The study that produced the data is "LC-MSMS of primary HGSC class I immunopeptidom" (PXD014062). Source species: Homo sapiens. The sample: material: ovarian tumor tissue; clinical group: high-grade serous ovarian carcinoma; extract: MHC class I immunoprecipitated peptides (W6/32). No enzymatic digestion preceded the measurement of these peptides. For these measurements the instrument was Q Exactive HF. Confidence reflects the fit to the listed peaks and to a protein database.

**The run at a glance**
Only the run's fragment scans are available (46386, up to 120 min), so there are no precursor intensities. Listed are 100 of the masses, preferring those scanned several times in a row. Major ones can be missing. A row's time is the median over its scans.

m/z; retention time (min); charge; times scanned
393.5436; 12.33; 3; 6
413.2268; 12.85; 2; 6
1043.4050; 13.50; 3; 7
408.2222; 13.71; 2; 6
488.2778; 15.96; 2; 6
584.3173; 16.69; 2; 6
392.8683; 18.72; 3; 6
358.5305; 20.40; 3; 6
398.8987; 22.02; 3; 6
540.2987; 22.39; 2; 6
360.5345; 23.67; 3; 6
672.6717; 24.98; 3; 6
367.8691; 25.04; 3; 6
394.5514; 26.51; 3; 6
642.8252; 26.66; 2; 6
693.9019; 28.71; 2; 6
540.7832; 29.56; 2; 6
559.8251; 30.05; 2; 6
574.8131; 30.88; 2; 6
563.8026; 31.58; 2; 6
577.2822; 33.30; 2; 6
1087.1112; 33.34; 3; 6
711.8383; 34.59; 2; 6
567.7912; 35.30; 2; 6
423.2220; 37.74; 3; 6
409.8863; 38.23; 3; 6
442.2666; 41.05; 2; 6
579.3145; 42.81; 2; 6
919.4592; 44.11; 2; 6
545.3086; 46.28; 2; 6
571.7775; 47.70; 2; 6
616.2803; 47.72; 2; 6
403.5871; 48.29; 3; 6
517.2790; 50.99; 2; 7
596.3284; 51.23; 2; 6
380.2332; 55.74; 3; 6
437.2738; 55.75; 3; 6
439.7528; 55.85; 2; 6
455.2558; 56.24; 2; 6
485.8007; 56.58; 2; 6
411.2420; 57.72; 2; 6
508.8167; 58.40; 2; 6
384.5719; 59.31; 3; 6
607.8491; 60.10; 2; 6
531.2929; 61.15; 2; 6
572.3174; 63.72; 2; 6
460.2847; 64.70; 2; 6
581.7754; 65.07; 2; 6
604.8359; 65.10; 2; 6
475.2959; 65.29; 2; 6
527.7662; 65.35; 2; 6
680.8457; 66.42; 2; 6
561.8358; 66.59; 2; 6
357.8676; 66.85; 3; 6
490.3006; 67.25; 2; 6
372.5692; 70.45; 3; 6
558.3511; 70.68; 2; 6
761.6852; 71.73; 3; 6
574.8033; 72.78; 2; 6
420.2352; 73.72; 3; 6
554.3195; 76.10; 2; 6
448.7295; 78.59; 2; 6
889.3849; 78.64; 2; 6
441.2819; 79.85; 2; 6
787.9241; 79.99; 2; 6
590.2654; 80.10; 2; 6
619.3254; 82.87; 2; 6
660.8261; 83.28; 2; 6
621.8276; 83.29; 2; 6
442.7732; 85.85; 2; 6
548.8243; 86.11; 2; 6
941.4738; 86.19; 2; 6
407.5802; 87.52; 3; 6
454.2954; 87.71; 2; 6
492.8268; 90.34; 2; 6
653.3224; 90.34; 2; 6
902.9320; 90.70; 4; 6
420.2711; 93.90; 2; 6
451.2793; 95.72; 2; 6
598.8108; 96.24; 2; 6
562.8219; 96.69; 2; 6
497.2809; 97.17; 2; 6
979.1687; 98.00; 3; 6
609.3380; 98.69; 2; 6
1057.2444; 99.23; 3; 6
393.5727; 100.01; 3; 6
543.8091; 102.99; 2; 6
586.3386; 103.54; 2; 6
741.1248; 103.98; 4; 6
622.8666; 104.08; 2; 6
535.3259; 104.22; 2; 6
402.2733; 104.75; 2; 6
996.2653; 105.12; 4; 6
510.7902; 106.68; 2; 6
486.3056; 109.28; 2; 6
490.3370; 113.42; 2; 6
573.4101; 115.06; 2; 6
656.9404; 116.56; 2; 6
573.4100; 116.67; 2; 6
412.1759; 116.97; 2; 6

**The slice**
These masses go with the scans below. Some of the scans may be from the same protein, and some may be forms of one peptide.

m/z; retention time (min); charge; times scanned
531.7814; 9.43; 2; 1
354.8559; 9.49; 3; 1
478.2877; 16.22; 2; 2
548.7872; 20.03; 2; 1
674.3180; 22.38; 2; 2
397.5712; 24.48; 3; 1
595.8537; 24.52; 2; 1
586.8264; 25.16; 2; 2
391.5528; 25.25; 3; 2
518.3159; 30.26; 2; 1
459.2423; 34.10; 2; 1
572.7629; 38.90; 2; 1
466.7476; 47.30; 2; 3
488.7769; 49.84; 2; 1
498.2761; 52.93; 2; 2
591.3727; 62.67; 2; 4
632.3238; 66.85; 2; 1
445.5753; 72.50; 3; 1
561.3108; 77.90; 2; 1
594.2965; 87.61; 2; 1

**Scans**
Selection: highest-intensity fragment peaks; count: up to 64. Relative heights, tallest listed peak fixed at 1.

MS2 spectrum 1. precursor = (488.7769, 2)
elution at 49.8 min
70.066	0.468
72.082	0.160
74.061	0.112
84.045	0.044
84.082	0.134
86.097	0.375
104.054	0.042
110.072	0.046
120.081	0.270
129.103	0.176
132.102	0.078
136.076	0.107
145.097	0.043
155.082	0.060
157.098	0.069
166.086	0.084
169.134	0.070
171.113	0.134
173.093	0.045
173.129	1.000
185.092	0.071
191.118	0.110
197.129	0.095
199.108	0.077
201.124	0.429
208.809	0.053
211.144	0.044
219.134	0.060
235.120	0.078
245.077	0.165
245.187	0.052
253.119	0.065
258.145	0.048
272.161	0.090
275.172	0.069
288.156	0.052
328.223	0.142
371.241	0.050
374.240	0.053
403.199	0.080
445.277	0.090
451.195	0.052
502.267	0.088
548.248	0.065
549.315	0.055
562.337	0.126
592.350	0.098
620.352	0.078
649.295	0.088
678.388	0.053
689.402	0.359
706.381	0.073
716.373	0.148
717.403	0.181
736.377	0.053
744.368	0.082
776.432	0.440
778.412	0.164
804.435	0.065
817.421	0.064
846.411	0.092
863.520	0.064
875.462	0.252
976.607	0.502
Likeliest peptide: TVSPFAVQK, probability 0.99
Labelled peaks: 173.13 a2; 70.07 Imm-P; 776.43 y7; 201.12 b2; 689.40 y6; 120.08 Imm-F; 129.10 y1-H2O; 72.08 Imm-V; 171.11 int(AV); 84.08 Imm-K-NH3; 74.06 a1; 592.35 y5; 445.28 y4; 403.20 int(SPFA); 185.09 int(SP); 275.17 y2; 157.10 int(SP-CO); 374.24 y3; 288.16 b3; 258.15 y2-NH3; 84.05 Imm-Q-NH3
Likely also present: TPSEPHPVL (2+), giving 132.10 y1; 199.11 b2; 328.22 y3; 562.34 y5; 649.30 b6; 778.41 y7; 875.46 y8

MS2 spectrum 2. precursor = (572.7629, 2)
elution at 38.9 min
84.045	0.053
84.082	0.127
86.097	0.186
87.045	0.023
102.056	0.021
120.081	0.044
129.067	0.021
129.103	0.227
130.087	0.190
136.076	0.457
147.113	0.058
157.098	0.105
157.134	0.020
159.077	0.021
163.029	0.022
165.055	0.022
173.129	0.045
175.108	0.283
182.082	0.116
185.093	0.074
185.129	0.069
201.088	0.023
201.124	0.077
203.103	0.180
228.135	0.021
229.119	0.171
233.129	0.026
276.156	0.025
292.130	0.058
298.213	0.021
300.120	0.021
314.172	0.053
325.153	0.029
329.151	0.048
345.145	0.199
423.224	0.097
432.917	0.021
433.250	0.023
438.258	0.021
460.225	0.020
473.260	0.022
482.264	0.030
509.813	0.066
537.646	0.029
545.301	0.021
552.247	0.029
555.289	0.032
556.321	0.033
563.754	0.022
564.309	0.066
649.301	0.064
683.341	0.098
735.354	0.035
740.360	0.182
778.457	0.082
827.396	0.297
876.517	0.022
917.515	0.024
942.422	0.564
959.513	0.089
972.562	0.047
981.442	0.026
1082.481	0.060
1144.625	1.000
Likeliest peptide: TTDSGPYFEK, probability 0.99
Labelled peaks: 942.42 y8; 136.08 Imm-Y; 827.40 y7; 175.11 a2; 129.10 y1-H2O; 130.09 y1-NH3; 740.36 y6; 203.10 b2; 84.08 Imm-K-NH3; 683.34 y5; 423.22 y3; 185.09 b2-H2O; 147.11 y1; 84.05 Imm-E-H2O; 120.08 Imm-F; 276.16 y2; 563.75 p-H2O²⁺; 300.12 b3-H2O; 102.06 Imm-E

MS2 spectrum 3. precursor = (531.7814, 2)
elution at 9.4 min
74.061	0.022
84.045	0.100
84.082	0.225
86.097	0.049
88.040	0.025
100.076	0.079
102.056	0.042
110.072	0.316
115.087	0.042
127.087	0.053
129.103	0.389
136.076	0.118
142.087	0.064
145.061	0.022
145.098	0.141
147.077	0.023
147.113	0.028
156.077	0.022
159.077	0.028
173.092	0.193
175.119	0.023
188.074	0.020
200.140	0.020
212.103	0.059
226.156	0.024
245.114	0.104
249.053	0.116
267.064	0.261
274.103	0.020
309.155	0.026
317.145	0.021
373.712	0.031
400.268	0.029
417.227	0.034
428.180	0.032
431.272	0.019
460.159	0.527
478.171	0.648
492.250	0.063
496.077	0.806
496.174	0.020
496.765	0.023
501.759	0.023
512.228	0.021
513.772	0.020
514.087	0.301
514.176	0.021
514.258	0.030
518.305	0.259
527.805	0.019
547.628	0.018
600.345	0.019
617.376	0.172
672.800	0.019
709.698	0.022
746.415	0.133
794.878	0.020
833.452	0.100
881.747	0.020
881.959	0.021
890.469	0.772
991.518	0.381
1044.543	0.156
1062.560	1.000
Likeliest peptide: ATGSEVSQRK, probability 0.99
Labelled peaks: 1062.56 p; 890.47 y8; 129.10 y1-H2O; 991.52 y9; 518.31 y4; 84.08 Imm-K-NH3; 173.09 b2; 617.38 y5; 145.10 a2; 746.42 y6; 833.45 y7; 84.05 Imm-E-H2O; 212.10 b3-H2O; 102.06 Imm-E; 417.23 y7²⁺; 428.18 b5-H2O; 373.71 y6²⁺; 147.11 y1; 74.06 Imm-T; 317.15 b4; 274.10 int(GSE); 600.35 y5-NH3; 431.27 y3

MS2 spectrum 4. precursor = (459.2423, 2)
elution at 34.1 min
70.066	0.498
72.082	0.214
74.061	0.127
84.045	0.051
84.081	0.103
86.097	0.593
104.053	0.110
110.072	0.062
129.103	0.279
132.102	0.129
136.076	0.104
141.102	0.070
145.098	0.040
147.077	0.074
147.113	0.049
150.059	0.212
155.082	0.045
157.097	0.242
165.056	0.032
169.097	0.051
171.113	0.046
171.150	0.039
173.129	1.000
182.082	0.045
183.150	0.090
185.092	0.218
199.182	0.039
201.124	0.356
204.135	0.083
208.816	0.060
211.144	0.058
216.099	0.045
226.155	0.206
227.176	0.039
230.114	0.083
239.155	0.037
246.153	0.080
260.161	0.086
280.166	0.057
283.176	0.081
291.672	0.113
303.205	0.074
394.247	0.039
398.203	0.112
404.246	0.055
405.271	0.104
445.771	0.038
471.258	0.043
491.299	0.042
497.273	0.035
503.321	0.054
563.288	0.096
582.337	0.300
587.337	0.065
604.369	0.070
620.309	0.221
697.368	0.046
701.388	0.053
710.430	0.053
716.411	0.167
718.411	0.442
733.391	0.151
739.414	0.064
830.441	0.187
Likeliest peptide: SPIGPKSTM, probability 0.99
Labelled peaks: 86.10 Imm-L/I; 70.07 Imm-P; 157.10 a2; 620.31 y6; 185.09 b2; 150.06 y1; 830.44 y8; 733.39 y7; 74.06 Imm-T; 104.05 Imm-M; 84.08 Imm-K-NH3; 563.29 y5; 283.18 int(GPK); 280.17 b3-H2O
Likely also present: TVNTSLVGK (2+), giving 147.11 y1; 201.12 b2; 204.14 y2; 303.21 y3; 503.32 y5; 604.37 y6; 718.41 y7

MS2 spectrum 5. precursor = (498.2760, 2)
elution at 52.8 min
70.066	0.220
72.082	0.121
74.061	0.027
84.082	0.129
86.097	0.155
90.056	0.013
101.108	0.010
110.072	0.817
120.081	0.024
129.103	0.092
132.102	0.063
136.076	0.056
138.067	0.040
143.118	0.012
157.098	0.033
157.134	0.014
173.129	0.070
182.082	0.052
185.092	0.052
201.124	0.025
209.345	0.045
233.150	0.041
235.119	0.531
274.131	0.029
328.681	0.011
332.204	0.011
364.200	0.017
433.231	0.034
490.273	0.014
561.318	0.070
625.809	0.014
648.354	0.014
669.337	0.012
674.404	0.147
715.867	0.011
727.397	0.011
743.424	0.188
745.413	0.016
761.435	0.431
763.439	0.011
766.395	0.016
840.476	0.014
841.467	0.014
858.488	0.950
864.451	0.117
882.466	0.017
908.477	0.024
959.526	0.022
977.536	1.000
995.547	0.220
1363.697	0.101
Likeliest peptide: HPSIMRAAL, probability 0.99
Labelled peaks: 858.49 y8; 110.07 Imm-H; 235.12 b2; 761.44 y7; 70.07 Imm-P; 995.55 p; 743.42 y7-H2O; 86.10 Imm-L/I; 674.40 y6; 864.45 b8; 173.13 int(SI-CO); 561.32 y5; 132.10 y1; 185.09 int(PS); 157.10 int(PS-CO); 201.12 int(SI); 841.47 y8-NH3; 840.48 y8-H2O

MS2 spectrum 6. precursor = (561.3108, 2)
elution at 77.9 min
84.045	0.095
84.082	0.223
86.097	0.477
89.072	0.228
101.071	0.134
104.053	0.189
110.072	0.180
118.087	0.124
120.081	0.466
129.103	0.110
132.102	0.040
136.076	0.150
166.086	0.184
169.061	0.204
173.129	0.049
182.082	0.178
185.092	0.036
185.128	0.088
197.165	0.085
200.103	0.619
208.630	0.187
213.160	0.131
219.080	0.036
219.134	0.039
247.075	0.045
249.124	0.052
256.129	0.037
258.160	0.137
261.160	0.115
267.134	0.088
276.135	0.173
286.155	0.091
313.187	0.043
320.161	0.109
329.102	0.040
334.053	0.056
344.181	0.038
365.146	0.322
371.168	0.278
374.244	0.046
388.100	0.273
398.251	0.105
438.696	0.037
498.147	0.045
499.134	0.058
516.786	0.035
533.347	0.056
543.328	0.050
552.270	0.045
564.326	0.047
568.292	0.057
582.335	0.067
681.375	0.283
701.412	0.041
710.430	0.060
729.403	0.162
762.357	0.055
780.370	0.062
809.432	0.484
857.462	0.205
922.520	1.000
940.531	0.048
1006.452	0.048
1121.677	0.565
Likeliest peptide: AQIQIRVMY, probability 0.99
Labelled peaks: 922.52 y7; 200.10 b2; 809.43 y6; 86.10 Imm-L/I; 681.38 y5; 104.05 Imm-M; 182.08 y1; 276.14 y4-NH3²⁺; 136.08 Imm-Y; 101.07 Imm-Q; 398.25 int(QIR); 84.05 Imm-Q-NH3; 710.43 b6; 568.29 y4; 940.53 b8; 313.19 b3

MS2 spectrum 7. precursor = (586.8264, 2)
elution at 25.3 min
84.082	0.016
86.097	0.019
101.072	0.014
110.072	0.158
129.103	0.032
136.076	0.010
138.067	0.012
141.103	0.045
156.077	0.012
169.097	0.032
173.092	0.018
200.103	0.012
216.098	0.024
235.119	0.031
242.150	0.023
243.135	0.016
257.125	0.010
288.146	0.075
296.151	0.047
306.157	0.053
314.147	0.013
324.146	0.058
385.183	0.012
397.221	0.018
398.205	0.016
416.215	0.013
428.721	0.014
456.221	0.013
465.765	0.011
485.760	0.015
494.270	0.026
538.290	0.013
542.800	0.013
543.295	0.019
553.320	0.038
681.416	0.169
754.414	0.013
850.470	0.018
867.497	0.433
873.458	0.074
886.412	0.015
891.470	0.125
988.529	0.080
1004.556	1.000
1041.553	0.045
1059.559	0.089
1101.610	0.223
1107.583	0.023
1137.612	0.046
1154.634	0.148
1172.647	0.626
Likeliest peptide: APHWKRHQL, probability 0.99
Labelled peaks: 1004.56 y7; 1172.65 p; 867.50 y6; 1101.61 y8; 681.42 y5; 110.07 Imm-H; 288.15 b3-H2O; 324.15 int(HW); 306.16 b3; 296.15 int(HW-CO); 1041.55 b8; 141.10 a2; 553.32 y4; 169.10 b2; 235.12 int(PH); 494.27 y7-NH3²⁺; 242.15 y2-H2O; 86.10 Imm-L/I; 397.22 y3; 850.47 y6-NH3; 84.08 Imm-K-NH3; 243.14 y2-NH3; 101.07 Imm-Q; 542.80 y8-NH3²⁺

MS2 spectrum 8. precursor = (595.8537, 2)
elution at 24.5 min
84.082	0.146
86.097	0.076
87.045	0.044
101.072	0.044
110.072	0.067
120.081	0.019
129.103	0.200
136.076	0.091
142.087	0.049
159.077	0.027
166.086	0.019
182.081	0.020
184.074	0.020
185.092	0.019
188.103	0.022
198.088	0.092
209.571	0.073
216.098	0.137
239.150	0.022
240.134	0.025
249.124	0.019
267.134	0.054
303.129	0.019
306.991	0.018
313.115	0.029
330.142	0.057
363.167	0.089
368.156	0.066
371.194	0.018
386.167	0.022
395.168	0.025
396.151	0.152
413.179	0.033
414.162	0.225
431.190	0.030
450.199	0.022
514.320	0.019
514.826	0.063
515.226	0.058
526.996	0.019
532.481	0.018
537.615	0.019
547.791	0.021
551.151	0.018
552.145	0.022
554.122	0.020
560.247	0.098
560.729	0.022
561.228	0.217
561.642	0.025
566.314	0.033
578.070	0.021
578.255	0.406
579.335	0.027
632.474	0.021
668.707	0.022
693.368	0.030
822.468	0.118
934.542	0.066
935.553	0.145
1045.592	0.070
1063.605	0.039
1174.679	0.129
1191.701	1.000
Likeliest peptide: KQIKQLRNY, probability 0.90
Labelled peaks: 84.08 Imm-K-NH3; 136.08 Imm-Y; 86.10 Imm-L/I; 1045.59 y8-NH3; 934.54 y7; 101.07 Imm-Q; 693.37 y5; 240.13 b2-NH3; 239.15 b2-H2O; 182.08 y1

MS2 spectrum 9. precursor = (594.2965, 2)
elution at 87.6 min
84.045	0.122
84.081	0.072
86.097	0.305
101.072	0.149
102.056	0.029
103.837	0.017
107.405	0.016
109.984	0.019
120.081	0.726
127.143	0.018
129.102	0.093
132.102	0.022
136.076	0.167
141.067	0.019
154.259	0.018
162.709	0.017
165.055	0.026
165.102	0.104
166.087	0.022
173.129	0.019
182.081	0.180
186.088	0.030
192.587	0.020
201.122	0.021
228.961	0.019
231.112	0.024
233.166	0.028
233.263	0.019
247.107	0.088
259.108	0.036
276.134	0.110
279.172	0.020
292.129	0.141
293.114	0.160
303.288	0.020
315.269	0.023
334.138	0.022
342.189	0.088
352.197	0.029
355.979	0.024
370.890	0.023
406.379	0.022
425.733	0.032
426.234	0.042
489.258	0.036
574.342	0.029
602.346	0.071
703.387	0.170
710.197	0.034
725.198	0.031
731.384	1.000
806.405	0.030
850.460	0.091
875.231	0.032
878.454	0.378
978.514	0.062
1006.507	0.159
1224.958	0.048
Likeliest peptide: GQRFLEFQY, probability 0.99
Labelled peaks: 731.38 b6; 120.08 Imm-F; 878.45 b7; 86.10 Imm-L/I; 182.08 y1; 703.39 a6; 136.08 Imm-Y; 293.11 y2-NH3; 1006.51 b8; 101.07 Imm-Q; 292.13 y2-H2O; 84.05 Imm-E-H2O; 276.13 int(FQ); 850.46 a7; 342.19 b3; 602.35 b5; 978.51 a8; 489.26 b4; 186.09 b2; 102.06 Imm-E

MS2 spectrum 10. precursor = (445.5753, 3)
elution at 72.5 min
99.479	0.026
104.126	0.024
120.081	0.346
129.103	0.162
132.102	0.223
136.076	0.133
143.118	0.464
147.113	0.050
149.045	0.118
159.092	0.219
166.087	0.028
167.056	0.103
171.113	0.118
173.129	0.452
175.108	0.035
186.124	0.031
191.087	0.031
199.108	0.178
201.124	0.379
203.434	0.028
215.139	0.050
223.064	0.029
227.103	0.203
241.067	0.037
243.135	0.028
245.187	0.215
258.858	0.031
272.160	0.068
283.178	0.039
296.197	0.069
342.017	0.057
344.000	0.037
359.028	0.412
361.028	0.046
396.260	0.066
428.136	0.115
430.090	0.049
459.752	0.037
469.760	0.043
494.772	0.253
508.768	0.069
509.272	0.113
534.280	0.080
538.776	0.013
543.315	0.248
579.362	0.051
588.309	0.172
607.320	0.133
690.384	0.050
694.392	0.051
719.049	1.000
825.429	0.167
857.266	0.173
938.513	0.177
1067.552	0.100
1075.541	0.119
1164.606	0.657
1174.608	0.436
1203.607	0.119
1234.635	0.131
Likeliest peptide: AVPEIMDRIYK, probability 0.99
Labelled peaks: 1164.61 y9; 143.12 a2; 938.51 y7; 825.43 y6; 129.10 y1-H2O; 136.08 Imm-Y; 171.11 b2; 1067.55 y8; 534.28 y8²⁺; 694.39 y5; 579.36 y4; 147.11 y1; 469.76 y7²⁺

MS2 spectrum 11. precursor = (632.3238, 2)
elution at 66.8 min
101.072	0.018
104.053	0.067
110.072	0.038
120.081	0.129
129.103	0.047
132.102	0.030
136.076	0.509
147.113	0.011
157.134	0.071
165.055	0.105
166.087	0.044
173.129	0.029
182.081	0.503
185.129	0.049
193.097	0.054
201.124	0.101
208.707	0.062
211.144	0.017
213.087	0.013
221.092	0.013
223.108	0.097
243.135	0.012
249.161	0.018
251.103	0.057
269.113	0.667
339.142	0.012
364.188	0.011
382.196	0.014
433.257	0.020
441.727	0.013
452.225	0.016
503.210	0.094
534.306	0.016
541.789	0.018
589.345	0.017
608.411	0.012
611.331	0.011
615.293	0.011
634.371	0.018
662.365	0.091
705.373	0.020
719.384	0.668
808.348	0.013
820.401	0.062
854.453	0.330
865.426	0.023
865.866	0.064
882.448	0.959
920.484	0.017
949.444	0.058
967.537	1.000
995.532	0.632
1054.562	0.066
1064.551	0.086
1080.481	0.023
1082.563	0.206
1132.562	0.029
Likeliest peptide: RLYTQGYISY, probability 0.99
Labelled peaks: 967.54 a8; 882.45 b7; 719.38 b6; 269.11 y2; 995.53 b8; 136.08 Imm-Y; 182.08 y1; 854.45 a7; 1082.56 b9; 201.12 int(IS); 662.37 b5; 1064.55 b9-H2O; 1054.56 a9; 251.10 y2-H2O; 193.10 int(GY-CO); 173.13 int(IS-CO); 865.43 b7-NH3; 433.26 b3; 101.07 Imm-Q; 634.37 a5; 541.79 b9²⁺; 534.31 b4; 382.20 y3; 441.73 b7²⁺; 221.09 int(GY); 364.19 y3-H2O

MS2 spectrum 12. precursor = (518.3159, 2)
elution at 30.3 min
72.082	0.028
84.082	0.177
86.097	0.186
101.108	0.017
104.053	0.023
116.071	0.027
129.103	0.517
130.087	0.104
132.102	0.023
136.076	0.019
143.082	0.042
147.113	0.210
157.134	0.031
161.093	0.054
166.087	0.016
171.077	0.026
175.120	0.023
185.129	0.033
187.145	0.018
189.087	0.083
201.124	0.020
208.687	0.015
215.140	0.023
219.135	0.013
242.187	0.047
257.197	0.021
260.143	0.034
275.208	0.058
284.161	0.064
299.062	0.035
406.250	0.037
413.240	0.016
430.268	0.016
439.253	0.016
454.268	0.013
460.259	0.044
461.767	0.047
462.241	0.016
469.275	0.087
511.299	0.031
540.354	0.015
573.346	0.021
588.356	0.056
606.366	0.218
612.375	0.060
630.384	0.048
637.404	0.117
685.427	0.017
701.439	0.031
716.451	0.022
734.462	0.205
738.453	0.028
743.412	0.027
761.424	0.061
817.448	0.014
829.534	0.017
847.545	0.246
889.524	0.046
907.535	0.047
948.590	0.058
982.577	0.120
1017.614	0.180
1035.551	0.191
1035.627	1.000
Likeliest peptide: STLKSIMKK, probability 0.95
Labelled peaks: 1035.63 p; 129.10 y1-H2O; 847.55 y7; 606.37 y5; 147.11 y1; 734.46 y6; 86.10 Imm-L/I; 84.08 Imm-K-NH3; 130.09 y1-NH3; 189.09 b2; 284.16 b3-H2O; 761.42 b7; 612.38 b6-H2O; 948.59 y8; 275.21 y2; 588.36 y5-H2O; 161.09 a2; 630.38 b6; 889.52 b8; 460.26 int(KSIM); 406.25 y3; 743.41 b7-H2O; 171.08 b2-H2O; 104.05 Imm-M; 716.45 y6-H2O; 257.20 y2-H2O; 101.11 Imm-K; 829.53 y7-H2O; 430.27 b4; 413.24 b4-NH3

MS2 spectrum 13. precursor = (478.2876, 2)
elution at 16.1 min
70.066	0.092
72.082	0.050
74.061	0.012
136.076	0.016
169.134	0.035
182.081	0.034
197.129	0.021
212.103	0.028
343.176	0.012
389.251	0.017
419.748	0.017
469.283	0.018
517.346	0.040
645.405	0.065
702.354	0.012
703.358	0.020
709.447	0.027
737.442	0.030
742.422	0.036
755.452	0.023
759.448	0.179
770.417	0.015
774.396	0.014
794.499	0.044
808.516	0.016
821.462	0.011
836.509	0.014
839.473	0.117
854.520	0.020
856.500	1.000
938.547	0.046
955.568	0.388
Likeliest peptide: VPNQKRLT, probability 0.99
Labelled peaks: 856.50 y7; 955.57 p; 759.45 y6; 839.47 y7-NH3; 70.07 Imm-P; 645.41 y5; 72.08 Imm-V; 517.35 y4; 742.42 y6-NH3; 169.13 a2; 737.44 int(PNQKRL); 212.10 int(PN); 197.13 b2; 469.28 p-H2O²⁺; 389.25 y3; 419.75 y7-H2O²⁺; 808.52 a7; 836.51 b7; 74.06 Imm-T

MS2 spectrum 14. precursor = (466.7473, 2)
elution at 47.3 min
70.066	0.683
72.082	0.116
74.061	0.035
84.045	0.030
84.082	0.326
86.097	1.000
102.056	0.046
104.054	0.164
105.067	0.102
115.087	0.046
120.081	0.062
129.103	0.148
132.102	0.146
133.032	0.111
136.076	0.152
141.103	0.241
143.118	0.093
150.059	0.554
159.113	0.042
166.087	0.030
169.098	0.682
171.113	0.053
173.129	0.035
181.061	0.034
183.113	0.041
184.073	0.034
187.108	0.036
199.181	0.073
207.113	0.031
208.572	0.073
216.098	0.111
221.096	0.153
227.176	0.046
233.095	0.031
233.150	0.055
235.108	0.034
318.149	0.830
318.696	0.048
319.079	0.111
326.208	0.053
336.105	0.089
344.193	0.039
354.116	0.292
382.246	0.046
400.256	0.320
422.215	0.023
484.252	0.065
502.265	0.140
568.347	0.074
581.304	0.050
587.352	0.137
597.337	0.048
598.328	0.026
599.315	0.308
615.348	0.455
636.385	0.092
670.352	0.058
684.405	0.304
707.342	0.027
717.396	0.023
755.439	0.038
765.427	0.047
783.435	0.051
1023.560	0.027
Likeliest peptide: SQKSAIPAM, probability 0.70 / SQKASIPAM, probability 0.30
The order of two neighbouring residues is in doubt.
Labelled peaks for the first candidate: 86.10 Imm-L/I; 318.15 y3; 70.07 Imm-P; 169.10 int(PA); 150.06 y1; 615.35 b6; 84.08 Imm-K-NH3; 400.26 int(KSAI); 141.10 int(PA-CO); 104.05 Imm-M; 221.10 y2; 502.27 b5; 587.35 a6; 216.10 b2; 484.25 b5-H2O; 783.44 b8; 597.34 b6-H2O; 765.43 b8-H2O; 344.19 b3; 755.44 a8; 207.11 b4-H2O²⁺; 84.05 Imm-Q-NH3; 717.40 y7

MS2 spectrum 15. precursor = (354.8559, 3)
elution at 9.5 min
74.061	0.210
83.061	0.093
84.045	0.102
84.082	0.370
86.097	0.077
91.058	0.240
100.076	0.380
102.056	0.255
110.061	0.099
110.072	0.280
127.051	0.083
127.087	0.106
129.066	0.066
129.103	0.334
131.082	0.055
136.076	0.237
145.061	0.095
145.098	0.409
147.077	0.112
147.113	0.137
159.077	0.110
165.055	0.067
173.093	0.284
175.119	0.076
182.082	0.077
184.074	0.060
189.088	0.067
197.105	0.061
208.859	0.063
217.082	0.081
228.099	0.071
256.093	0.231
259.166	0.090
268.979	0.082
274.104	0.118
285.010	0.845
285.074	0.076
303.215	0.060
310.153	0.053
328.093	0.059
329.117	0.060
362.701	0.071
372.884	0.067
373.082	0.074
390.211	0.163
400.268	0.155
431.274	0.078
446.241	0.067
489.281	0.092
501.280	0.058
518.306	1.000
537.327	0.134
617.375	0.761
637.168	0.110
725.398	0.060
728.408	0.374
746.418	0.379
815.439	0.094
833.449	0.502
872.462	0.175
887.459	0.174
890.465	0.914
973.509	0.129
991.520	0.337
The same neutral mass as scan 3, at another charge and at about the same time. Recurring here: that scan's y1, y3, y4, y5, y6, y7, y8 and y9.
Likeliest peptide: ATGSEVSQRK, probability 0.99
Labelled peaks: 518.31 y4; 890.47 y8; 617.38 y5; 833.45 y7; 145.10 a2; 746.42 y6; 728.41 y6-H2O; 84.08 Imm-K-NH3; 991.52 y9; 129.10 y1-H2O; 173.09 b2; 102.06 Imm-E; 256.09 int(GSE-H2O); 74.06 y1²⁺; 872.46 y8-H2O; 147.11 y1; 973.51 y9-H2O; 274.10 int(GSE); 159.08 int(TG); 84.05 Imm-E-H2O; 145.06 int(GS); 815.44 y7-H2O; 127.05 int(GS-H2O); 217.08 int(SE); 431.27 y3; 189.09 int(SE-CO); 303.22 y2; 501.28 y4-NH3; 131.08 int(TG-CO)

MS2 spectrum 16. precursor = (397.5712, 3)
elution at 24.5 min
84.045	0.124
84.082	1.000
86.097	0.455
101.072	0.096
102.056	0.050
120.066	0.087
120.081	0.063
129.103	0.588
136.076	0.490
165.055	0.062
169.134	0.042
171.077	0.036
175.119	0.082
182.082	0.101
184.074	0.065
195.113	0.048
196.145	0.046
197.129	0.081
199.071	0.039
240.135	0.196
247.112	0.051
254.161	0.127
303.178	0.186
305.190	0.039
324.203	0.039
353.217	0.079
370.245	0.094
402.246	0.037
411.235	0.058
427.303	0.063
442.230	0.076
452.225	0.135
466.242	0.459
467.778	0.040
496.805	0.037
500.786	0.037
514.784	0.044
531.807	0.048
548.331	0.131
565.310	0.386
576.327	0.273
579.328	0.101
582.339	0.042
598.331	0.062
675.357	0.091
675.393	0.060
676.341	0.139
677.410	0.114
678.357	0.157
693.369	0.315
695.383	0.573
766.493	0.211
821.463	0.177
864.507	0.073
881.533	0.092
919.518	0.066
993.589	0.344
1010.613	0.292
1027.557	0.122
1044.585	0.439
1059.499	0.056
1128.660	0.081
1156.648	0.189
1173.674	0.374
Likeliest peptide: KQIKQLRNY, probability 0.99
Labelled peaks: 84.08 Imm-K-NH3; 136.08 Imm-Y; 86.10 Imm-L/I; 565.31 y4; 693.37 y5; 240.14 b2-NH3; 821.46 y6; 676.34 y5-NH3; 452.23 y3; 84.05 Imm-Q-NH3; 182.08 y1; 101.07 Imm-Q; 370.25 b3; 353.22 b3-NH3; 411.24 y6²⁺; 531.81 y8²⁺; 467.78 y7²⁺; 305.19 b5-NH3²⁺; 496.81 b8-NH3²⁺

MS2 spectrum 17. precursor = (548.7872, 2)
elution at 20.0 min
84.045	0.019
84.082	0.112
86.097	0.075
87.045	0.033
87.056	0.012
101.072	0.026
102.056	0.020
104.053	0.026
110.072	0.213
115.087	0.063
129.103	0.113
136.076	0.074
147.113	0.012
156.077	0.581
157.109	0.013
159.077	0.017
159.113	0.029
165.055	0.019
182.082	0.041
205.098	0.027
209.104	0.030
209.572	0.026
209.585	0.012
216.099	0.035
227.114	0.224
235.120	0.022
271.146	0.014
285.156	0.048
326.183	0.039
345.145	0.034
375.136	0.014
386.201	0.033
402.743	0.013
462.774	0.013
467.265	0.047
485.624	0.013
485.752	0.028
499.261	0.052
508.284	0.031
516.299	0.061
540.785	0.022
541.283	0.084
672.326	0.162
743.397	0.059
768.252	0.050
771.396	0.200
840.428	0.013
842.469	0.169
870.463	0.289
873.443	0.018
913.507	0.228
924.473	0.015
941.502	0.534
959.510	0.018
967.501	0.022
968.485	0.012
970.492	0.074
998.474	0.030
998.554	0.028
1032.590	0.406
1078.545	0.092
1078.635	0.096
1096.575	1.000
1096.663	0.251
Likeliest peptide: RQQQMVVAH, probability 0.99
Labelled peaks: 1096.58 p; 156.08 y1; 941.50 b8; 870.46 b7; 913.51 a8; 227.11 y2; 110.07 Imm-H; 771.40 b6; 842.47 a7; 672.33 b5; 541.28 b4; 743.40 a6; 326.18 y3; 386.20 b6²⁺; 209.10 y2-H2O; 104.05 Imm-M; 101.07 Imm-Q; 84.05 Imm-Q-NH3; 924.47 b8-NH3; 271.15 b4²⁺

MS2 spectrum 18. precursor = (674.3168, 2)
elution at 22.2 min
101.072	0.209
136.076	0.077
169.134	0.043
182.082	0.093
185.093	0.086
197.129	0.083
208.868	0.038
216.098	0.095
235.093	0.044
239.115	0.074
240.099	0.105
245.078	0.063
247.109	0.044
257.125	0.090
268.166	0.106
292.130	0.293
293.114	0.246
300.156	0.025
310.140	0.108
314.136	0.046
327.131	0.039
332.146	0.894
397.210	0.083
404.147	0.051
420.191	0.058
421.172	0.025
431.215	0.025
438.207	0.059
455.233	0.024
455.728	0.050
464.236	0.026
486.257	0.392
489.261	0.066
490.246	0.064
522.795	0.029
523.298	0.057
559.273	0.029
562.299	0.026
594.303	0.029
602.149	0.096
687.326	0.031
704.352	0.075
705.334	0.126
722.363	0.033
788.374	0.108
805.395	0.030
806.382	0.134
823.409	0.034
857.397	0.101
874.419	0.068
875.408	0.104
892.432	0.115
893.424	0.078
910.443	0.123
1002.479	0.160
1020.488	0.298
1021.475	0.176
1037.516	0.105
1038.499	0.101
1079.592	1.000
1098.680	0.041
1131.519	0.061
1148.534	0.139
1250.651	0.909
Likeliest peptide: QQIHSQTSQQY, probability 0.99
Labelled peaks: 1020.49 b9-H2O; 292.13 y2-H2O; 293.11 y2-NH3; 101.07 a1; 1021.48 b9-NH3; 1148.53 b10-H2O; 806.38 b7-NH3; 705.33 b6-NH3; 910.44 b8; 892.43 b8-H2O; 310.14 y2; 240.10 b2-NH3; 1038.50 b9; 182.08 y1; 257.13 b2; 893.42 b8-NH3; 136.08 Imm-Y; 704.35 b6-H2O; 239.12 b2-H2O; 489.26 b4-H2O; 490.25 b4-NH3; 438.21 y3; 420.19 y3-H2O; 455.73 b8²⁺; 823.41 b7; 722.36 b6; 805.40 b7-H2O; 594.30 b5; 421.17 y3-NH3

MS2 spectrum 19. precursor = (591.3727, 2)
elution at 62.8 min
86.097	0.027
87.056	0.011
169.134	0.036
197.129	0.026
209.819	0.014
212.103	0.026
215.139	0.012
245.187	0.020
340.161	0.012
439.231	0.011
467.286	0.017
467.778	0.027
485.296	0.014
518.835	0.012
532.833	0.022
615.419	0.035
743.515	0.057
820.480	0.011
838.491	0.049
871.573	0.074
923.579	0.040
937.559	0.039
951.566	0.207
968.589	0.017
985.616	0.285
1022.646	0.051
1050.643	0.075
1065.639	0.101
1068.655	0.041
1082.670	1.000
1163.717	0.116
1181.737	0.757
Relative to scan 13, the neutral mass is about 226.17 Da heavier. Shared peaks include scan 13's b2. Shifted by that mass: scan 13's y3 to 615.42 (y5 here), y4 to 743.52 (y6 here), y5 to 871.57 (y7 here), y6 to 985.62 (y8 here), y7 to 1082.67 (y9 here).
Likeliest peptide: VPNQKRLTLL, probability 0.99
Labelled peaks: 1082.67 y9; 1181.74 p; 985.62 y8; 1065.64 y9-NH3; 1050.64 b9; 871.57 y7; 743.52 y6; 1022.65 a9; 937.56 b8; 169.13 a2; 615.42 y5; 86.10 Imm-L/I; 212.10 int(PN); 197.13 b2; 532.83 y9-H2O²⁺; 245.19 y2; 968.59 y8-NH3; 215.14 int(LT); 340.16 int(PNQ); 439.23 b4; 87.06 Imm-N

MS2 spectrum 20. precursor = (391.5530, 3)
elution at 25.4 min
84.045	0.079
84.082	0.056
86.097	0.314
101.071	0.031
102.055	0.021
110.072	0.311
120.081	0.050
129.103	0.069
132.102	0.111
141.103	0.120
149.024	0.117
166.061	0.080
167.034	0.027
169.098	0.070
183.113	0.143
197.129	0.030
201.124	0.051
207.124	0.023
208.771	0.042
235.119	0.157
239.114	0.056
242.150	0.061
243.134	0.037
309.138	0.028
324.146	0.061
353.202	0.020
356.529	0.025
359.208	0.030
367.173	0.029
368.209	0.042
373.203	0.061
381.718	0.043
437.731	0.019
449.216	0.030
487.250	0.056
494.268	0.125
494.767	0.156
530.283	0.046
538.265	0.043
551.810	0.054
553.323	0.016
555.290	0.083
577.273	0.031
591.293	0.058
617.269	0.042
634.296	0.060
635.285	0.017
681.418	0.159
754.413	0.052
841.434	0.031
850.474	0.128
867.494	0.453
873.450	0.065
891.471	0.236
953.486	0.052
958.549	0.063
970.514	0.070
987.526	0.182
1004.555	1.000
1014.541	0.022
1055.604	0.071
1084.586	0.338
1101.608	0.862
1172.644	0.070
Same neutral mass as scan 7, in a different charge state and at about the same time. Shared peaks include scan 7's b2, y4, y5, y6, y7 and y8.
Likeliest peptide: APHWKRHQL, probability 0.99
Labelled peaks: 1004.56 y7; 1101.61 y8; 867.49 y6; 1084.59 y8-NH3; 86.10 Imm-L/I; 110.07 Imm-H; 987.53 y7-NH3; 681.42 y5; 235.12 int(PH); 850.47 y6-NH3; 494.27 y7-NH3²⁺; 141.10 a2; 132.10 y1; 84.05 Imm-Q-NH3; 169.10 b2; 1172.64 p; 324.15 int(HW); 242.15 y2-H2O; 84.08 Imm-K-NH3; 243.13 y2-NH3; 101.07 Imm-Q; 207.12 int(PH-CO); 553.32 y4

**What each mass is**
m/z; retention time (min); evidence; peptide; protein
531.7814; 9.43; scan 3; ATGSEVSQRK; DSP
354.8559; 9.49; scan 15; ATGSEVSQRK; DSP
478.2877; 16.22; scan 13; VPNQKRLT; ACSL4
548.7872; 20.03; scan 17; RQQQMVVAH; TNS3
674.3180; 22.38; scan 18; QQIHSQTSQQY; DSP
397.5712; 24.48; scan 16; KQIKQLRNY; DSP
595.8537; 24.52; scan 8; KQIKQLRNY; DSP
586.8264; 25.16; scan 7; APHWKRHQL; ZNF770
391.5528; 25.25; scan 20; APHWKRHQL; ZNF770
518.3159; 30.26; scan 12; STLKSIMKK; KANK1
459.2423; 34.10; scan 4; SPIGPKSTM; TNS3
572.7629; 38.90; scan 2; TTDSGPYFEK; TNRC6B
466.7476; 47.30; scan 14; SQKSAIPAM (uncertain); KANK1, if the peptide is right
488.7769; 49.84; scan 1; TVSPFAVQK; DHX57
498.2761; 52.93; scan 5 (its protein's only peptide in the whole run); HPSIMRAAL; LRP1 (rests on one peptide)
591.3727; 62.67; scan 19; VPNQKRLTLL; ACSL4
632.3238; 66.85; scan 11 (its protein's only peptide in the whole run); RLYTQGYISY; TOP3B (rests on one peptide)
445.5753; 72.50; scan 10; AVPEIMDRIYK; ACSL4 (or a close relative)
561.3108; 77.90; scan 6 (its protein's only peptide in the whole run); AQIQIRVMY; CD68 (rests on one peptide)
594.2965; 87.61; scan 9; GQRFLEFQY; DSP

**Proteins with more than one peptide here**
- Scans 3, 8, 9, 15, 16 and 18: 4 peptides of Desmoplakin (DSP, P15924). These scans cover residues 836-846, 883-891, 1435-1444 and 2723-2731 of its 2871 residues.
- Scans 4 and 17: 2 peptides of Tensin-3 (TNS3, Q68CZ2). These scans cover residues 591-599 and 901-909 of its 1445 residues.
- Scans 10, 13 and 19: 3 peptides of Long-chain-fatty-acid--CoA ligase 4 (ACSL4, O60488). These scans cover residues 373-383 and 617-626 of its 711 residues. 1 of the peptides could also come from a close relative.